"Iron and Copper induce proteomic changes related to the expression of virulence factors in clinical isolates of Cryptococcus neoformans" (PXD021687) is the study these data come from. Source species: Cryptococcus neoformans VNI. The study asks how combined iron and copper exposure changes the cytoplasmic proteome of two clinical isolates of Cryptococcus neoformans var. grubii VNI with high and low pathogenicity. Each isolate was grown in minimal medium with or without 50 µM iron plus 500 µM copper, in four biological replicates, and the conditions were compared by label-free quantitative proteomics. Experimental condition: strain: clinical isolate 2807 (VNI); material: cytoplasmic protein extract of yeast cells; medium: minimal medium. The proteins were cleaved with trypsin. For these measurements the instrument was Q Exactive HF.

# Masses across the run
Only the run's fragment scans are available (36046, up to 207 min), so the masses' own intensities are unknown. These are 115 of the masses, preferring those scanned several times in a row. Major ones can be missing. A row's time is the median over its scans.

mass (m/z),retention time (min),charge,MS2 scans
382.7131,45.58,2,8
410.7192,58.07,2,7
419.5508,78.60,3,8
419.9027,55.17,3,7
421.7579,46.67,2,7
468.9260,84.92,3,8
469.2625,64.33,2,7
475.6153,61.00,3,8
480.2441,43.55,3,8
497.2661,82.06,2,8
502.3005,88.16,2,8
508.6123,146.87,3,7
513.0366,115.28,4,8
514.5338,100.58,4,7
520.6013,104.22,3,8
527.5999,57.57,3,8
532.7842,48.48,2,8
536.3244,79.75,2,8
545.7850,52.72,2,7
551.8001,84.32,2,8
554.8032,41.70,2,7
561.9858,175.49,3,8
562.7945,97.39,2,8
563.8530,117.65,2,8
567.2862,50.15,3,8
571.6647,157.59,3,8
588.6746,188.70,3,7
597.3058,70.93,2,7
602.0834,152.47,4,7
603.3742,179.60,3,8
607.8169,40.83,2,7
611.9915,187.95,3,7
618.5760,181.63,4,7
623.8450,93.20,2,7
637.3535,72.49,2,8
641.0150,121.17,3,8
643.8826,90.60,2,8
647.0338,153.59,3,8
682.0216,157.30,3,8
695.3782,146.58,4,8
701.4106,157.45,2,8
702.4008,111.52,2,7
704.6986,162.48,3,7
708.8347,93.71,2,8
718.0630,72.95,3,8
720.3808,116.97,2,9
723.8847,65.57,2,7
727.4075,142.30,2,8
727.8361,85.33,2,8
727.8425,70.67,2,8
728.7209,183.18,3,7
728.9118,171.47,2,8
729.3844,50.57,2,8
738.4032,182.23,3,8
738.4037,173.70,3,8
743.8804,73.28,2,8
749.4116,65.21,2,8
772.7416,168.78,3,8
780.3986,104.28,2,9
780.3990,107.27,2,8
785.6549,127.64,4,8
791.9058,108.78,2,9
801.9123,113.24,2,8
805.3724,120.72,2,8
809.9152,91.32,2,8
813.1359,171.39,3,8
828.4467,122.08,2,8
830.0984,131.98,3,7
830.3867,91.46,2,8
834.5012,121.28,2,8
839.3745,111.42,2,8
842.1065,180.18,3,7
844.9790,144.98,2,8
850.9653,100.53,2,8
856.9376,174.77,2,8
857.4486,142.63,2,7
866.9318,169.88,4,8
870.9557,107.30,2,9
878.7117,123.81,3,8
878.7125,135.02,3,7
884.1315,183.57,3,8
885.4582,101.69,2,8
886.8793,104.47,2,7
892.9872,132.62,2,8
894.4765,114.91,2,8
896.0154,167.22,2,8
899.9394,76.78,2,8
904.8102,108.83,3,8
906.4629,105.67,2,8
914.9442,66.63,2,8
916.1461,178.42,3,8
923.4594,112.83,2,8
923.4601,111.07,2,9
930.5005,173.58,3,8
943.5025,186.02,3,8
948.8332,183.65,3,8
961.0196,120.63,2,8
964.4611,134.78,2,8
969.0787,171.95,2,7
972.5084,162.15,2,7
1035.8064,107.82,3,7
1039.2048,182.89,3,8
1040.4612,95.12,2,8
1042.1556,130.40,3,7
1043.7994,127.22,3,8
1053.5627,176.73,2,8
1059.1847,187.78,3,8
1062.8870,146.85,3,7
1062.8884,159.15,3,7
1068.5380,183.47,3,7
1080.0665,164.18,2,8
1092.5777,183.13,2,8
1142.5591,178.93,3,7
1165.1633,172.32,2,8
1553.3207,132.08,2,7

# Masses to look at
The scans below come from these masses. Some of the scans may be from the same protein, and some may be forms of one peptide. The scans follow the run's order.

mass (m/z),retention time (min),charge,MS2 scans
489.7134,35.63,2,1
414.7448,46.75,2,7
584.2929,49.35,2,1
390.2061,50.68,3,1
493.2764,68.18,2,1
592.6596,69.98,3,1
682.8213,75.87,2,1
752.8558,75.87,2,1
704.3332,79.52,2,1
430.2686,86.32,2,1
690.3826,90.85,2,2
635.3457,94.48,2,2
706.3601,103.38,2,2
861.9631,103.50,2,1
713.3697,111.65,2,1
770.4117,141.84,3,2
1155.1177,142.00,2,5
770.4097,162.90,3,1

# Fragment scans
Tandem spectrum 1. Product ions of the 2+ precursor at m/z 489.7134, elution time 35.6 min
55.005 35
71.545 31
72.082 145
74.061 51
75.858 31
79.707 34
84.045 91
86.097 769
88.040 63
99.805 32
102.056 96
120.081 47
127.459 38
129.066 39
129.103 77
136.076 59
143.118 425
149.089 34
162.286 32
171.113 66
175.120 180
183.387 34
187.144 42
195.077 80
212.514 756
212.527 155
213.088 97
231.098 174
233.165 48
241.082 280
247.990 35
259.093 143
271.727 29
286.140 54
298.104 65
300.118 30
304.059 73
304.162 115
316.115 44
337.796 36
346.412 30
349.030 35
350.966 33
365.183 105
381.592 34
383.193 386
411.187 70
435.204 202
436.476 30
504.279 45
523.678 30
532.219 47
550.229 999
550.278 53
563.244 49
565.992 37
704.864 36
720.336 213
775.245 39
Peptide: EEGIDMER (very strong, 99%)
Annotation: 84.045 imm E-H2O; 86.097 imm L/I; 88.040 imm D; 102.056 a1; 143.118 internal GI-CO; 171.113 internal GI; 175.120 y1; 231.098 a2; 241.082 b2-H2O; 259.093 b2; 286.140 internal GID; 298.104 b3-H2O; 304.162 y2; 316.115 b3; 411.187 b4-H2O; 435.204 y3; 532.219 y4-H2O; 550.229 y4; 720.336 y6

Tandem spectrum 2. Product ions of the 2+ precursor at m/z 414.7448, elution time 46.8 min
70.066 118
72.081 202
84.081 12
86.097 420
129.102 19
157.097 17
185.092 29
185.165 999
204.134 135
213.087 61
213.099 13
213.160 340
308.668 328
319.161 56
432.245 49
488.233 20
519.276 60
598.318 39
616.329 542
Peptide: VIKGM[Oxidation]HK (weak, 45%)
Annotation: 72.081 imm V; 84.081 imm K-NH3; 86.097 imm L/I; 129.102 y1-H2O; 185.165 a2; 213.160 b2; 308.668 y5^2+; 488.233 y4; 616.329 y5

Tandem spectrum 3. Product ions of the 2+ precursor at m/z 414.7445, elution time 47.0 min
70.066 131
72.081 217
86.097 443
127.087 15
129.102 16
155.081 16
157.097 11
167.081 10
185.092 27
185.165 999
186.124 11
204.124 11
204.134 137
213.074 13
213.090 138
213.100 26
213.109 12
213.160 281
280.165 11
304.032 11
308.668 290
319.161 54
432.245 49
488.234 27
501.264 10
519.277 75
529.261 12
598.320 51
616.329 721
Peptide: VIKGM[Oxidation]HK (very weak, 30%)
Annotation: 72.081 imm V; 86.097 imm L/I; 129.102 y1-H2O; 185.165 a2; 186.124 internal KG; 213.160 b2; 308.668 y5^2+; 488.234 y4; 616.329 y5

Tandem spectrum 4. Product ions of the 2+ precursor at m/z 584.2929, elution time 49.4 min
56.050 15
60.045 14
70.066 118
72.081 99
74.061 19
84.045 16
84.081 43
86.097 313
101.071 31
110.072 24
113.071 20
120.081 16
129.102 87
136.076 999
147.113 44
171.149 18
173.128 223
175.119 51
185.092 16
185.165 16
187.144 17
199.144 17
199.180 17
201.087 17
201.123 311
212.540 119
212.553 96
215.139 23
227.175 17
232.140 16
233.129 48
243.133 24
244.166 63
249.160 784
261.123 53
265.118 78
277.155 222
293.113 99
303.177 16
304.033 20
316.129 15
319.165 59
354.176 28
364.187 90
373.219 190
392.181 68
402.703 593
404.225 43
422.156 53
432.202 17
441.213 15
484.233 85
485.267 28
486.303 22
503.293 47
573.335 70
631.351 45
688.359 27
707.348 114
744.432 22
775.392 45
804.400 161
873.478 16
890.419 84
Peptide: SLYPPNSAYR (strong, 90%)
Annotation: 60.045 a1; 70.066 imm P; 86.097 imm L/I; 136.076 imm Y; 173.128 a2; 175.119 y1; 201.123 b2; 233.129 internal YP-CO; 249.160 internal LY-CO; 261.123 internal YP; 277.155 internal LY; 354.176 y6^2+; 364.187 b3; 402.703 y7^2+; 484.233 y8^2+; 707.348 y6; 804.400 y7

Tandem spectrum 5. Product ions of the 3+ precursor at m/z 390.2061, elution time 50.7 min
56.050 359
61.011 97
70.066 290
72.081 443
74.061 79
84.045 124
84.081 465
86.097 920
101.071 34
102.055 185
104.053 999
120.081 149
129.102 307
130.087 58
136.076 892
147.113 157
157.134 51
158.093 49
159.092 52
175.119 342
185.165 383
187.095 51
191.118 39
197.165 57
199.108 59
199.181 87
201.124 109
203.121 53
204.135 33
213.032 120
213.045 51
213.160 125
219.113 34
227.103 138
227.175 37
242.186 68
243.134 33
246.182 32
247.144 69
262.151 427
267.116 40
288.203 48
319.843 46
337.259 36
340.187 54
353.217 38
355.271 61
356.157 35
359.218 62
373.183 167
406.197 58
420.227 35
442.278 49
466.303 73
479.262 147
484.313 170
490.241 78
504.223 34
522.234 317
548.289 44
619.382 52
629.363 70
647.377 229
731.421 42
Peptide: KLLEYMESR (very strong, 99%)
Annotation: 84.045 imm E-H2O; 84.081 imm K-NH3; 86.097 imm L/I; 102.055 imm E; 104.053 imm M; 136.076 imm Y; 158.093 y1-NH3; 175.119 y1; 187.095 y3-H2O^2+; 199.181 internal LL-CO; 227.175 internal LL; 242.186 b2; 243.134 internal LE; 262.151 y2; 337.259 b3-H2O; 355.271 b3; 373.183 y3-H2O; 406.197 internal LEY; 466.303 b4-H2O; 484.313 b4; 504.223 y4-H2O; 522.234 y4; 619.382 a5; 629.363 b5-H2O; 647.377 b5

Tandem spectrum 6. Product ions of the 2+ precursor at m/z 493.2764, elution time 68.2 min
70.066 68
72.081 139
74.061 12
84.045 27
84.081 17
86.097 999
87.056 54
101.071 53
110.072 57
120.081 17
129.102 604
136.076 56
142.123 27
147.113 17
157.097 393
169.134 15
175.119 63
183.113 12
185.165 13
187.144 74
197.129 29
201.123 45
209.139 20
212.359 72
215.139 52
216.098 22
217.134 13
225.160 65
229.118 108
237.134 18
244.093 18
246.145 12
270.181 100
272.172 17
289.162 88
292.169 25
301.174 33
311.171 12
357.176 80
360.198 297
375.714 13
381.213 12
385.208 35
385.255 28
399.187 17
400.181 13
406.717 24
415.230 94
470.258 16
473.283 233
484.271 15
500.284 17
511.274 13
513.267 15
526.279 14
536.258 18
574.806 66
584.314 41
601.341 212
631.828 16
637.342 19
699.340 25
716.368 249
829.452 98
Peptide: GVLDQLANR (very strong, 99%)
Annotation: 72.081 imm V; 84.045 imm Q-NH3; 86.097 imm L/I; 87.056 imm N; 101.071 imm Q; 129.102 a2; 157.097 b2; 175.119 y1; 201.123 internal LD-CO; 216.098 internal DQ-CO; 229.118 internal LD; 244.093 internal DQ; 270.181 b3; 289.162 y2; 301.174 y5^2+; 357.176 internal LDQ; 360.198 y3; 385.208 b4; 406.717 y7-NH3^2+; 415.230 y7^2+; 470.258 internal LDQL; 473.283 y4; 484.271 precursor-H2O^2+; 513.267 b5; 584.314 y5-NH3; 601.341 y5; 699.340 y6-NH3; 716.368 y6; 829.452 y7

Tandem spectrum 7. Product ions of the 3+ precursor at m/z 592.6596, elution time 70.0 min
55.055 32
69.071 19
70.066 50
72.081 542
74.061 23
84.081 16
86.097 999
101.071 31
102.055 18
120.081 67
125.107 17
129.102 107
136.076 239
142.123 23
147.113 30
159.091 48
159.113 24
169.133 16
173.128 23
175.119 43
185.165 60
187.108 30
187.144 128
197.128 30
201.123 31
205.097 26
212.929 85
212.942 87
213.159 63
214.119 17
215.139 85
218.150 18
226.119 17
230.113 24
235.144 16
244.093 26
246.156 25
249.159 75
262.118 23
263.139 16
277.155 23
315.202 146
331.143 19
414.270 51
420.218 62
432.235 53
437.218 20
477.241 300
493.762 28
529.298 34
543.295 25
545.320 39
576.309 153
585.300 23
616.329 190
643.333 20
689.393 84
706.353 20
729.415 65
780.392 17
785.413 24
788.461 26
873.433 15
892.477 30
Peptide: VNKNEISVYISDVPAK (strong, 90%)
Annotation: 70.066 imm P; 72.081 imm V; 74.061 y1^2+; 84.081 imm K-NH3; 86.097 imm L/I; 102.055 imm E; 129.102 y1-H2O; 136.076 imm Y; 147.113 y1; 159.113 internal SV-CO; 169.133 internal VP-CO; 187.108 internal SV; 197.128 internal VP; 201.123 y2-NH3; 214.119 b2; 218.150 y2; 235.144 internal VY-CO; 244.093 internal NE; 249.159 internal YI-CO; 263.139 internal VY; 277.155 internal YI; 315.202 y3; 414.270 y4; 529.298 y5; 585.300 b5; 616.329 y6; 729.415 y7; 785.413 b7; 892.477 y8
Likely also present: IDKSSVNEIVLVGGSTR (3+), giving 175.119 y1; 420.218 y4; 477.241 y5; 576.309 y6; 689.393 y7; 788.461 y8; 873.433 b8

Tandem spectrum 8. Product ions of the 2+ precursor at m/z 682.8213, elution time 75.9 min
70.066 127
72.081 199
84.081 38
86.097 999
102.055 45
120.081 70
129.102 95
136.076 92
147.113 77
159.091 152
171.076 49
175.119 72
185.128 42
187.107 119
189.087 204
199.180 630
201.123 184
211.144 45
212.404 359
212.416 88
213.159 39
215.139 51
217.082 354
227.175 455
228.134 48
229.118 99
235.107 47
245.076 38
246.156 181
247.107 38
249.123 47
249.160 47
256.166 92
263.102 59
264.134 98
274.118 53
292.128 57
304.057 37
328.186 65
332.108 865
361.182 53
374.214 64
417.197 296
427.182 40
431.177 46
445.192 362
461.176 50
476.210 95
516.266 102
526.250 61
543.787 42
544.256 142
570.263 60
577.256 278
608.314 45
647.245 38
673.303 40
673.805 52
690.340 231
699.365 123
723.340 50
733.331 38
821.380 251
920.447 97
Peptide: SEDIVMLTDDAR (very strong, 99%)
Annotation: 72.081 imm V; 86.097 imm L/I; 102.055 imm E; 175.119 y1; 189.087 a2; 201.123 internal DI-CO; 213.159 internal IV; 215.139 internal LT; 217.082 b2; 229.118 internal DI; 245.076 internal ED; 246.156 y2; 328.186 internal DIV; 332.108 b3; 361.182 y3; 417.197 a4; 427.182 b4-H2O; 445.192 b4; 476.210 y4; 516.266 a5; 526.250 b5-H2O; 544.256 b5; 577.256 y5; 690.340 y6; 821.380 y7; 920.447 y8

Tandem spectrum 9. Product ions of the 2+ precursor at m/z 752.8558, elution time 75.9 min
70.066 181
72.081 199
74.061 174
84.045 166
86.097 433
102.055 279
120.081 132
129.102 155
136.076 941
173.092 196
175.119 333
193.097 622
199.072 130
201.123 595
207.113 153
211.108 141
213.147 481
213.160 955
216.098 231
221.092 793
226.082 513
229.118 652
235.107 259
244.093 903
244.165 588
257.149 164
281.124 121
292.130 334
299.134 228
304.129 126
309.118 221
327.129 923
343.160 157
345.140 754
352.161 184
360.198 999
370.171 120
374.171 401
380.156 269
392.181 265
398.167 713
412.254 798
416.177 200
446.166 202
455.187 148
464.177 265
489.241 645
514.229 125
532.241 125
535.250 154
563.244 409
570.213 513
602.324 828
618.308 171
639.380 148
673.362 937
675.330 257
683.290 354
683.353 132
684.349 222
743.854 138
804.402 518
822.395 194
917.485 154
Peptide: ENTAGDLMALEGQR (very strong, 99%)
Annotation: 74.061 imm T; 84.045 imm E-H2O; 86.097 imm L/I; 102.055 a1; 173.092 internal TA; 175.119 y1; 201.123 internal DL-CO; 216.098 a2; 226.082 b2-H2O; 229.118 internal DL; 244.093 b2; 327.129 b3-H2O; 345.140 b3; 360.198 y3; 398.167 b4-H2O; 416.177 b4; 455.187 b5-H2O; 489.241 y4; 570.213 b6-H2O; 602.324 y5; 673.362 y6; 743.854 precursor-H2O^2+; 804.402 y7; 917.485 y8
Likely also present: GYAGDVWDVQPAPK (2+), giving 221.092 b2; 244.165 y2; 292.130 b3; 412.254 y4; 464.177 b5; 563.244 b6; 639.380 y6

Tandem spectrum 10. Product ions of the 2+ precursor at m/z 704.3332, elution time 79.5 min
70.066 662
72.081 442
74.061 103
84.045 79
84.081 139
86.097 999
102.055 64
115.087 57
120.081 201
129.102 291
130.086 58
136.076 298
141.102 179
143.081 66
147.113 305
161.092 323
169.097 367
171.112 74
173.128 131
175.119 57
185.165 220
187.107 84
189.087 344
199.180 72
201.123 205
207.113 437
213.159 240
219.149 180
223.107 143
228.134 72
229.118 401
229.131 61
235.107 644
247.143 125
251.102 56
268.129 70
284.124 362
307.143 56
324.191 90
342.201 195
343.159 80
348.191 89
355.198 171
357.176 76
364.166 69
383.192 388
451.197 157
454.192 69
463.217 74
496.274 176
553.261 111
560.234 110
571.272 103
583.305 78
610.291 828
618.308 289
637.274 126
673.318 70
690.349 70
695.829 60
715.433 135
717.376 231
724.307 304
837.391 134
Peptide: TSPADVISWSGC[Carbamidomethyl]K (very strong, 99%)
Annotation: 70.066 imm P; 72.081 imm V; 74.061 a1; 84.081 imm K-NH3; 86.097 imm L/I; 129.102 y1-H2O; 130.086 y1-NH3; 141.102 internal PA-CO; 147.113 y1; 161.092 a2; 169.097 internal PA; 173.128 internal IS-CO; 185.165 internal VI-CO; 189.087 b2; 201.123 internal IS; 213.159 internal VI; 268.129 b3-H2O; 284.124 internal PAD; 307.143 y2; 357.176 b4; 364.166 y3; 383.192 internal PADV; 451.197 y4; 454.192 b5-H2O; 496.274 internal PADVI; 553.261 b6-H2O; 571.272 b6; 583.305 internal PADVIS; 610.291 y11^2+; 637.274 y5; 724.307 y6; 837.391 y7
Likely also present: AYLDNLVEGEGVK (2+), giving 235.107 b2; 348.191 b3; 463.217 b4; 618.308 y6; 690.349 b6; 717.376 y7

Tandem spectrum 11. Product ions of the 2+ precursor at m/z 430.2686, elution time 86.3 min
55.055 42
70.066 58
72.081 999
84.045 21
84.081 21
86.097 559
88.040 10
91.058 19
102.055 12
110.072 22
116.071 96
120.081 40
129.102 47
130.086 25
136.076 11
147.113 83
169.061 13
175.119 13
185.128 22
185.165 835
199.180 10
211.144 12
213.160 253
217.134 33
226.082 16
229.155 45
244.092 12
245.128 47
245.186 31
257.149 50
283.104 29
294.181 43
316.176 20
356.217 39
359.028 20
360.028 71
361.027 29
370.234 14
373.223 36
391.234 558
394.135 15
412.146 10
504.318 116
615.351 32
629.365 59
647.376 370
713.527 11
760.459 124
Peptide: no confident match

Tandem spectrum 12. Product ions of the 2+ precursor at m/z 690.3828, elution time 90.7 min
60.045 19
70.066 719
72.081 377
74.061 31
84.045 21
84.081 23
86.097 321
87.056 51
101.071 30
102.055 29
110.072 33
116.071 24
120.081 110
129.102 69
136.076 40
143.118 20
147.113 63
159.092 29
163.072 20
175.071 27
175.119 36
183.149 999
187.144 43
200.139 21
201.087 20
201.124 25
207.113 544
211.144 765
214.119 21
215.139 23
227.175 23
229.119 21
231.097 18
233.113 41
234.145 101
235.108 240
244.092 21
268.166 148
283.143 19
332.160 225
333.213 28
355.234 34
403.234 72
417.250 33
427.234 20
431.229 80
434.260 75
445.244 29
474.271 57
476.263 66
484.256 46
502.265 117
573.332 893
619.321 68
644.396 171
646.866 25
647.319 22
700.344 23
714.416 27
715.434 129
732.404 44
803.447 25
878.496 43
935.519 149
Peptide: SFPIGYAPITVSK (very strong, 99%)
Annotation: 60.045 a1; 70.066 imm P; 72.081 imm V; 74.061 imm T; 84.081 imm K-NH3; 86.097 imm L/I; 120.081 imm F; 129.102 y1-H2O; 136.076 imm Y; 147.113 y1; 183.149 internal PI-CO; 187.144 internal IT-CO; 201.124 internal TV; 207.113 a2; 211.144 internal PI; 215.139 internal IT; 234.145 y2; 235.108 b2; 268.166 internal PIG; 332.160 b3; 333.213 y3; 417.250 a4; 427.234 b4-H2O; 431.229 internal PIGY; 434.260 y4; 445.244 b4; 474.271 a5; 484.256 b5-H2O; 502.265 b5; 573.332 y11^2+; 644.396 y6; 646.866 y12^2+; 647.319 b6-H2O; 715.434 y7; 878.496 y8; 935.519 y9

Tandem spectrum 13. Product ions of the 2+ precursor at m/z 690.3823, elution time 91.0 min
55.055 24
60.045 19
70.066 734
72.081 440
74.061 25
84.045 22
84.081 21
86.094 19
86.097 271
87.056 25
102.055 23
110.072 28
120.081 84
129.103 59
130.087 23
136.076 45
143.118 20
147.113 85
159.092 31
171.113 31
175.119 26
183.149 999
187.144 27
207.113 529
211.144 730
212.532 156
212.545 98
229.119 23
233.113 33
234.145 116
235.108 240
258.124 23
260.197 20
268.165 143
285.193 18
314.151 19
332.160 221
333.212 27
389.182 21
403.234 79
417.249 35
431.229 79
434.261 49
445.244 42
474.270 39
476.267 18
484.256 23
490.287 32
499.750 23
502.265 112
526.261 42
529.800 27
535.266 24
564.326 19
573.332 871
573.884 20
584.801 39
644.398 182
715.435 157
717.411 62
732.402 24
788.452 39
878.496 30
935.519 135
The same precursor as scan 12 and at about the same time. Shared peaks include that scan's y2, y3, y4, y6, y7, y8, y9 and y11^2+.
Peptide: SFPIGYAPITVSK (very strong, 99%)
Annotation: 60.045 a1; 70.066 imm P; 72.081 imm V; 74.061 imm T; 84.081 imm K-NH3; 86.097 imm L/I; 120.081 imm F; 129.103 y1-H2O; 130.087 y1-NH3; 136.076 imm Y; 143.118 internal IG-CO; 147.113 y1; 171.113 internal IG; 183.149 internal PI-CO; 207.113 a2; 211.144 internal PI; 234.145 y2; 235.108 b2; 268.165 internal PIG; 314.151 b3-H2O; 332.160 b3; 333.212 y3; 389.182 internal GYAP; 417.249 a4; 431.229 internal PIGY; 434.261 y4; 445.244 b4; 474.270 a5; 484.256 b5-H2O; 502.265 b5; 564.326 y11-H2O^2+; 573.332 y11^2+; 644.398 y6; 715.435 y7; 878.496 y8; 935.519 y9

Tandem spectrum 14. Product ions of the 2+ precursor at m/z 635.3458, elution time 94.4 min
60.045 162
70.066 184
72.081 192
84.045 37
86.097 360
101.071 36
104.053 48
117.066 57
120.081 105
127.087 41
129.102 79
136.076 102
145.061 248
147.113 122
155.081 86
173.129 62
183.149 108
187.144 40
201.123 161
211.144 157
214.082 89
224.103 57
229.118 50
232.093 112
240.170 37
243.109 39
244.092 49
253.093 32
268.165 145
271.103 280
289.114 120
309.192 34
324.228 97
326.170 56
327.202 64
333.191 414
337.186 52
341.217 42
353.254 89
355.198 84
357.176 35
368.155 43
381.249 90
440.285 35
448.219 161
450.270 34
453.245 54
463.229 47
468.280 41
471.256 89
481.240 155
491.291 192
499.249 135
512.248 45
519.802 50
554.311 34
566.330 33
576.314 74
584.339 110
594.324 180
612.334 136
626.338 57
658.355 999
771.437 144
Peptide: SGSGPIIPIDWK (very strong, 99%)
Annotation: 60.045 a1; 70.066 imm P; 86.097 imm L/I; 117.066 a2; 127.087 internal GP-CO; 129.102 y1-H2O; 145.061 b2; 147.113 y1; 155.081 internal GP; 183.149 internal PI-CO; 201.123 internal ID-CO; 211.144 internal PI; 214.082 b3-H2O; 229.118 internal ID; 232.093 b3; 268.165 internal GPI; 271.103 b4-H2O; 289.114 b4; 324.228 internal PII; 326.170 internal PID; 333.191 y2; 355.198 internal SGPI; 368.155 b5-H2O; 381.249 internal GPII; 448.219 y3; 471.256 a6; 481.240 b6-H2O; 491.291 y8^2+; 499.249 b6; 512.248 internal PIDW; 519.802 y9^2+; 554.311 y10-H2O^2+; 584.339 a7; 594.324 b7-H2O; 612.334 b7; 626.338 precursor-H2O^2+; 658.355 y5; 771.437 y6

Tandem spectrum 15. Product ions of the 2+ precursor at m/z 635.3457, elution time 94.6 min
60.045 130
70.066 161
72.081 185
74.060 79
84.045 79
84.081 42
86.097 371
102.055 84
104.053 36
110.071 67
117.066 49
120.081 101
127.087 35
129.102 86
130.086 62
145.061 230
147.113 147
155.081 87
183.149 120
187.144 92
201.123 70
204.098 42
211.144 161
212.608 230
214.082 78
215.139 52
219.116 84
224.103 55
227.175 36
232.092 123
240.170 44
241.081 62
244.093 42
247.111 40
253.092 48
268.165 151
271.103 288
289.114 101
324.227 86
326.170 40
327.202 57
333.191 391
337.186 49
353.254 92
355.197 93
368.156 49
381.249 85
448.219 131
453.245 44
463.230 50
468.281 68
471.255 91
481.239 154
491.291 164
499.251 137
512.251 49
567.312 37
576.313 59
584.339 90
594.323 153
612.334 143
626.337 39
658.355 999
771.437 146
Same precursor as scan 14 and at about the same time. Recurring here: scan 14's b6, b7, y1, y2, y3, y5, y6 and y8^2+.
Peptide: SGSGPIIPIDWK (very strong, 99%)
Annotation: 60.045 a1; 70.066 imm P; 84.081 imm K-NH3; 86.097 imm L/I; 117.066 a2; 127.087 internal GP-CO; 129.102 y1-H2O; 130.086 y1-NH3; 145.061 b2; 147.113 y1; 155.081 internal GP; 183.149 internal PI-CO; 204.098 a3; 211.144 internal PI; 214.082 b3-H2O; 227.175 internal II; 232.092 b3; 268.165 internal GPI; 271.103 b4-H2O; 289.114 b4; 324.227 internal PII; 326.170 internal PID; 333.191 y2; 355.197 internal SGPI; 368.156 b5-H2O; 381.249 internal GPII; 448.219 y3; 471.255 a6; 481.239 b6-H2O; 491.291 y8^2+; 499.251 b6; 512.251 internal PIDW; 584.339 a7; 594.323 b7-H2O; 612.334 b7; 626.337 precursor-H2O^2+; 658.355 y5; 771.437 y6

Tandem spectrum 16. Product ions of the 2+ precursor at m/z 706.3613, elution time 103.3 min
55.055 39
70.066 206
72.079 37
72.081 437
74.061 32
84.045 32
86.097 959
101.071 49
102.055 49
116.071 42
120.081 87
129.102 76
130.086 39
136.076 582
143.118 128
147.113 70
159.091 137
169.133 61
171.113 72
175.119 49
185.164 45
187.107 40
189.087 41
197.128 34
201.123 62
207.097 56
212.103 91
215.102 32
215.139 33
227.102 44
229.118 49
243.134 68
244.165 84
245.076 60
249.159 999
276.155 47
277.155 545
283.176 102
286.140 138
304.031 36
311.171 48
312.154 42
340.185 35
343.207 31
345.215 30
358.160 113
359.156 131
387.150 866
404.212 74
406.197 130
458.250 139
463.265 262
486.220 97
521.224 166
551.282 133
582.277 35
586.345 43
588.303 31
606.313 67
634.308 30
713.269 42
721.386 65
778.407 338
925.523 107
Peptide: YLEDIGGLFQEK (very strong, 99%)
Annotation: 84.045 imm E-H2O; 86.097 imm L/I; 101.071 imm Q; 102.055 imm E; 120.081 imm F; 129.102 y1-H2O; 130.086 y1-NH3; 136.076 imm Y; 143.118 internal IG-CO; 147.113 y1; 171.113 internal IG; 201.123 internal DI-CO; 215.139 internal LE-CO; 229.118 internal DI; 243.134 internal LE; 245.076 internal ED; 249.159 a2; 276.155 y2; 277.155 b2; 286.140 internal DIG; 358.160 internal LED; 404.212 y3; 406.197 b3; 521.224 b4; 551.282 y4; 606.313 a5; 634.308 b5; 721.386 y6; 778.407 y7

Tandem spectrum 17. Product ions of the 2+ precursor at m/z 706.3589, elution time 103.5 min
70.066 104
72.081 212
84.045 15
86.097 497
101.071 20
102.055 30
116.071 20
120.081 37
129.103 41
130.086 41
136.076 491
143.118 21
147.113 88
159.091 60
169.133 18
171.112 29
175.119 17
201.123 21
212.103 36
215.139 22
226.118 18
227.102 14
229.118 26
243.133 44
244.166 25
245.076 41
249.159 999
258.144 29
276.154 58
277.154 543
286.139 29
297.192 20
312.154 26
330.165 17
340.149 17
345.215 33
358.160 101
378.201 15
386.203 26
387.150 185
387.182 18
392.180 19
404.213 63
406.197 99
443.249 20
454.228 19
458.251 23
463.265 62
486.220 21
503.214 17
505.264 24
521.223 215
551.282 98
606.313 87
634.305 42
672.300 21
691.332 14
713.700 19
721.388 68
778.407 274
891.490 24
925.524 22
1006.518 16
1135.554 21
The same precursor as scan 16 and at about the same time. Shared peaks include that scan's b4, b5, y1, y2, y3, y4, y6 and y7.
Peptide: YLEDIGGLFQEK (very strong, 99%)
Annotation: 84.045 imm E-H2O; 86.097 imm L/I; 101.071 imm Q; 102.055 imm E; 120.081 imm F; 129.103 y1-H2O; 130.086 y1-NH3; 136.076 imm Y; 143.118 internal IG-CO; 147.113 y1; 171.112 internal IG; 201.123 internal DI-CO; 215.139 internal LE-CO; 229.118 internal DI; 243.133 internal LE; 245.076 internal ED; 249.159 a2; 258.144 y2-H2O; 276.154 y2; 277.154 b2; 286.139 internal DIG; 340.149 internal LED-H2O; 358.160 internal LED; 378.201 a3; 386.203 y3-H2O; 404.213 y3; 406.197 b3; 503.214 b4-H2O; 521.223 b4; 551.282 y4; 606.313 a5; 634.305 b5; 691.332 b6; 721.388 y6; 778.407 y7; 891.490 y8; 1006.518 y9; 1135.554 y10

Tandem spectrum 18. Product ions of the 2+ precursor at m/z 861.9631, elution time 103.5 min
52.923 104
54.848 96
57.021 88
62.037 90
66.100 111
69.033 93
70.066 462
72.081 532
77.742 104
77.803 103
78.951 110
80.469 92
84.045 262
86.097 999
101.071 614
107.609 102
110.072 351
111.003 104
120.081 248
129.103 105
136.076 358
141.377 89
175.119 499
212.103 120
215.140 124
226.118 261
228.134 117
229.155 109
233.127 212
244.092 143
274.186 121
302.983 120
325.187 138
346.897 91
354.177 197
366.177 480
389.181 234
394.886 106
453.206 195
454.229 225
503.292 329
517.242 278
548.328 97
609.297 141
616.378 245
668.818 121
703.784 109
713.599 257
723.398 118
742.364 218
Peptide: YPQQSYVQLLNTIR (strong, 90%)
Annotation: 70.066 imm P; 72.081 imm V; 84.045 imm Q-NH3; 86.097 imm L/I; 101.071 imm Q; 136.076 imm Y; 175.119 y1; 215.140 internal TI; 226.118 internal PQ; 228.134 internal VQ; 233.127 a2; 354.177 internal PQQ; 389.181 b3; 503.292 y4; 517.242 b4; 616.378 y5; 723.398 y12-NH3^2+

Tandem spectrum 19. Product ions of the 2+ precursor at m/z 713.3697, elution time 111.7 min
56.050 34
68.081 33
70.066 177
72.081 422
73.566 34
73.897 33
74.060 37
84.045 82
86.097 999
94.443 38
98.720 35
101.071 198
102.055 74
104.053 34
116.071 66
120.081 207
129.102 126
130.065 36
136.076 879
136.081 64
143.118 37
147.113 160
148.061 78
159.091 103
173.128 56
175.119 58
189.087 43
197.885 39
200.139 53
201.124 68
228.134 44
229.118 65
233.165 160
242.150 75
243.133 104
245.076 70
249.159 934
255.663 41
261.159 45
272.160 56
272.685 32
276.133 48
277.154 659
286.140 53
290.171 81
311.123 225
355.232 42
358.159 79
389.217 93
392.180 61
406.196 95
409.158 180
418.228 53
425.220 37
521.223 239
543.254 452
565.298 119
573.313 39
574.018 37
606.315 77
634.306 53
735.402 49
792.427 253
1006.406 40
Compared with scan 16, this peptide measures about 14.02 Da heavier. Recurring here: scan 16's b2, b3, b4, b5 and y1. Moved by the same mass: that scan's y2 to 290.171, y3 to 418.228, y4 to 565.298, y6 to 735.402, y7 to 792.427.
Peptide: YLEDIGGLFQE[Methyl]K (strong, 90%)
Annotation: 84.045 imm E-H2O; 86.097 imm L/I; 101.071 imm Q; 102.055 imm E; 120.081 imm F; 129.102 y1-H2O; 136.076 imm Y; 147.113 y1; 201.124 internal DI-CO; 228.134 internal IGG; 229.118 internal DI; 233.165 internal LF-CO; 243.133 internal LE; 245.076 internal ED; 249.159 a2; 261.159 internal LF; 272.160 y2-H2O; 276.133 internal FQ; 277.154 b2; 286.140 internal DIG; 290.171 y2; 358.159 internal LED; 389.217 internal LFQ; 406.196 b3; 418.228 y3; 521.223 b4; 565.298 y4; 606.315 a5; 634.306 b5; 735.402 y6; 792.427 y7

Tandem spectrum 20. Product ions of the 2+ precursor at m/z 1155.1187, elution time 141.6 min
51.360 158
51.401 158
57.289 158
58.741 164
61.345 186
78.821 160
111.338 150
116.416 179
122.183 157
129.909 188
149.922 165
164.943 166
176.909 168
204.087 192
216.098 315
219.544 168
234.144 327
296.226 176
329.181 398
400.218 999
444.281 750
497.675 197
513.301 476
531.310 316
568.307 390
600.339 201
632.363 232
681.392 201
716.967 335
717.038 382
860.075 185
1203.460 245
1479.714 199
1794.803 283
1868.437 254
Peptide: TNLAISVLDSYLTQSATSPLSK (strong, 90%)
Annotation: 216.098 b2; 234.144 y2; 329.181 b3; 400.218 b4; 444.281 y4; 513.301 b5; 531.310 y5; 600.339 b6; 632.363 y6; 681.392 b7-H2O

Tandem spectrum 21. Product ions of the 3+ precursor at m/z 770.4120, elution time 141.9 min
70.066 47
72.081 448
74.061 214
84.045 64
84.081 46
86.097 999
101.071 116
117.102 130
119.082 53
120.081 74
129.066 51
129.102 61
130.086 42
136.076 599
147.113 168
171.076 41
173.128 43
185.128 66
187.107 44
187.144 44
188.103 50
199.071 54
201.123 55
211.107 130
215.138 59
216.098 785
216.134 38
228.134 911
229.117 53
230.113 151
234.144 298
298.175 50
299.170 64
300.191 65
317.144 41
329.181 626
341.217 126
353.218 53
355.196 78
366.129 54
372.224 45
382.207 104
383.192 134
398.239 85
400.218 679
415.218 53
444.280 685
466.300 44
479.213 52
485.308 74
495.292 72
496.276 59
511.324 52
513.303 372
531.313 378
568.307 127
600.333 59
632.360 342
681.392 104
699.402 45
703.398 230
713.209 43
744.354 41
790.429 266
Same neutral mass as scan 20, in a different charge state and at about the same time. The peaks in common include that scan's b3, b4, b5, b6, y2, y4, y5 and y6.
Peptide: TNLAISVLDSYLTQSATSPLSK (very strong, 99%)
Annotation: 70.066 imm P; 72.081 imm V; 74.061 y1^2+; 84.045 imm Q-NH3; 84.081 imm K-NH3; 86.097 imm L/I; 101.071 imm Q; 129.102 y1-H2O; 130.086 y1-NH3; 136.076 imm Y; 147.113 y1; 173.128 internal IS-CO; 185.128 internal LA; 187.107 internal SV; 187.144 internal LT-CO; 188.103 a2; 199.071 b2-NH3; 201.123 internal IS; 215.138 internal LT; 216.098 b2; 216.134 y2-H2O; 229.117 internal LD; 230.113 internal TQ; 234.144 y2; 298.175 internal SPL; 299.170 internal NLA; 300.191 internal ISV; 317.144 internal TQS; 329.181 b3; 366.129 internal DSY; 372.224 a4; 382.207 b4-H2O; 383.192 b4-NH3; 400.218 b4; 415.218 internal SVLD; 444.280 y4; 479.213 internal LDSY; 485.308 a5; 495.292 b5-H2O; 496.276 b5-NH3; 513.303 b5; 531.313 y5; 600.333 b6; 632.360 y6; 681.392 b7-H2O; 699.402 b7; 703.398 y7; 790.429 y8
Likely also present: VQIGLDVASSEFFK (2+), giving 228.134 b2; 341.217 b3; 398.239 b4; 511.324 b5; 744.354 y6

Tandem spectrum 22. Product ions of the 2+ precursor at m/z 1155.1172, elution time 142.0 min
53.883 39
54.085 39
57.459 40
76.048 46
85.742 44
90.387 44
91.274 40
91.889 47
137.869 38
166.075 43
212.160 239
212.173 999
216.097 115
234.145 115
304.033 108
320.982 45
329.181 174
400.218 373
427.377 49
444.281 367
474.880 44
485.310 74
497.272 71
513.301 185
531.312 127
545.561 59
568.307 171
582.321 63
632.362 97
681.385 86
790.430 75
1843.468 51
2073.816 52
The same precursor as scan 20 and at about the same time. Shared peaks include that scan's b2, b3, b4, b5, y2, y4, y5 and y6.
Peptide: TNLAISVLDSYLTQSATSPLSK (strong, 90%)
Annotation: 216.097 b2; 234.145 y2; 329.181 b3; 400.218 b4; 444.281 y4; 485.310 a5; 513.301 b5; 531.312 y5; 582.321 b6-H2O; 632.362 y6; 681.385 b7-H2O; 790.430 y8

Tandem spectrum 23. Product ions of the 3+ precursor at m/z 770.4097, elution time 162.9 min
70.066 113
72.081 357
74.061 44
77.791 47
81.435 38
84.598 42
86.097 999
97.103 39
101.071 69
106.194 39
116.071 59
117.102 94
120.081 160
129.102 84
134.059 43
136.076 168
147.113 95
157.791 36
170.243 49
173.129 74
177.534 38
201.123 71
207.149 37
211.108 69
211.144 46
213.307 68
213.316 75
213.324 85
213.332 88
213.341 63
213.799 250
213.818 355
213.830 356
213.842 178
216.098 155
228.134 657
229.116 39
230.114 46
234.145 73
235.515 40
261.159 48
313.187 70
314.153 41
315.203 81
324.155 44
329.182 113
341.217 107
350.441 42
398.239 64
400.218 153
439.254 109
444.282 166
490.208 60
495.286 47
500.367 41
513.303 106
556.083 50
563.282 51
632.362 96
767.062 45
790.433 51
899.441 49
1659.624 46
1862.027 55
Same precursor as scan 21, but 21 min later. Recurring here: that scan's b4, b5, y1, y1^2+, y2, y4, y6 and y8.
Peptide: TNLAISVLDSYLTQSATSPLSK (strong, 90%)
Annotation: 70.066 imm P; 72.081 imm V; 74.061 y1^2+; 86.097 imm L/I; 101.071 imm Q; 129.102 y1-H2O; 136.076 imm Y; 147.113 y1; 216.098 b2; 234.145 y2; 329.182 b3; 400.218 b4; 444.282 y4; 513.303 b5; 632.362 y6; 790.433 y8

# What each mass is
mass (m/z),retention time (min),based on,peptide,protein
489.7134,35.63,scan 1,EEGIDMER,"Presequence protease, mitochondrial (J9VMX9)"
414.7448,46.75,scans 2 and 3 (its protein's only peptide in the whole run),VIKGM[Oxidation]HK (only a guess),"Uncharacterized protein (J9VKH2), if the peptide is right (rests on one peptide)"
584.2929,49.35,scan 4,SLYPPNSAYR,"Presequence protease, mitochondrial (J9VMX9)"
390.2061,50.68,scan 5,KLLEYMESR,"Presequence protease, mitochondrial (J9VMX9)"
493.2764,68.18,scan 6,GVLDQLANR,"Presequence protease, mitochondrial (J9VMX9)"
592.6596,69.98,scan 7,VNKNEISVYISDVPAK,"Presequence protease, mitochondrial (J9VMX9)"
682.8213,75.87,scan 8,SEDIVMLTDDAR,Metacaspase-1 (J9VY73)
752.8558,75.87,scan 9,ENTAGDLMALEGQR,"Presequence protease, mitochondrial (J9VMX9)"
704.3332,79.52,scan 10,TSPADVISWSGC[Carbamidomethyl]K,Metacaspase-1 (J9VY73)
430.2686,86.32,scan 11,unassigned,-
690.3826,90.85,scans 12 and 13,SFPIGYAPITVSK,"Presequence protease, mitochondrial (J9VMX9)"
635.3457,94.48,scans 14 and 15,SGSGPIIPIDWK,"Presequence protease, mitochondrial (J9VMX9)"
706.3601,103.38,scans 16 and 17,YLEDIGGLFQEK,"Presequence protease, mitochondrial (J9VMX9)"
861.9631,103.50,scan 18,YPQQSYVQLLNTIR,Metacaspase-1 (J9VY73)
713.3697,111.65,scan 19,YLEDIGGLFQE[Methyl]K,"Presequence protease, mitochondrial (J9VMX9)"
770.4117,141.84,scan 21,TNLAISVLDSYLTQSATSPLSK,"Presequence protease, mitochondrial (J9VMX9)"
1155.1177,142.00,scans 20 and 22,TNLAISVLDSYLTQSATSPLSK,"Presequence protease, mitochondrial (J9VMX9)"
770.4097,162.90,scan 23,TNLAISVLDSYLTQSATSPLSK,"Presequence protease, mitochondrial (J9VMX9)"

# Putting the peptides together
- Scans 1, 4, 5, 6, 7, 9, 12, 13, 14, 15, 16, 17, 19, 20, 21, 22 and 23: 10 peptides of Presequence protease, mitochondrial (CNAG_01339, J9VMX9). These scans cover residues 45-57, 112-120, 193-216, 277-288, 336-357, 378-405, 412-419 and 430-438 of its 1081 residues.
- Scans 8, 10 and 18: 3 peptides of Metacaspase-1 (CNAG_04636, J9VY73). These scans cover residues 200-211, 381-393 and 422-435 of its 462 residues.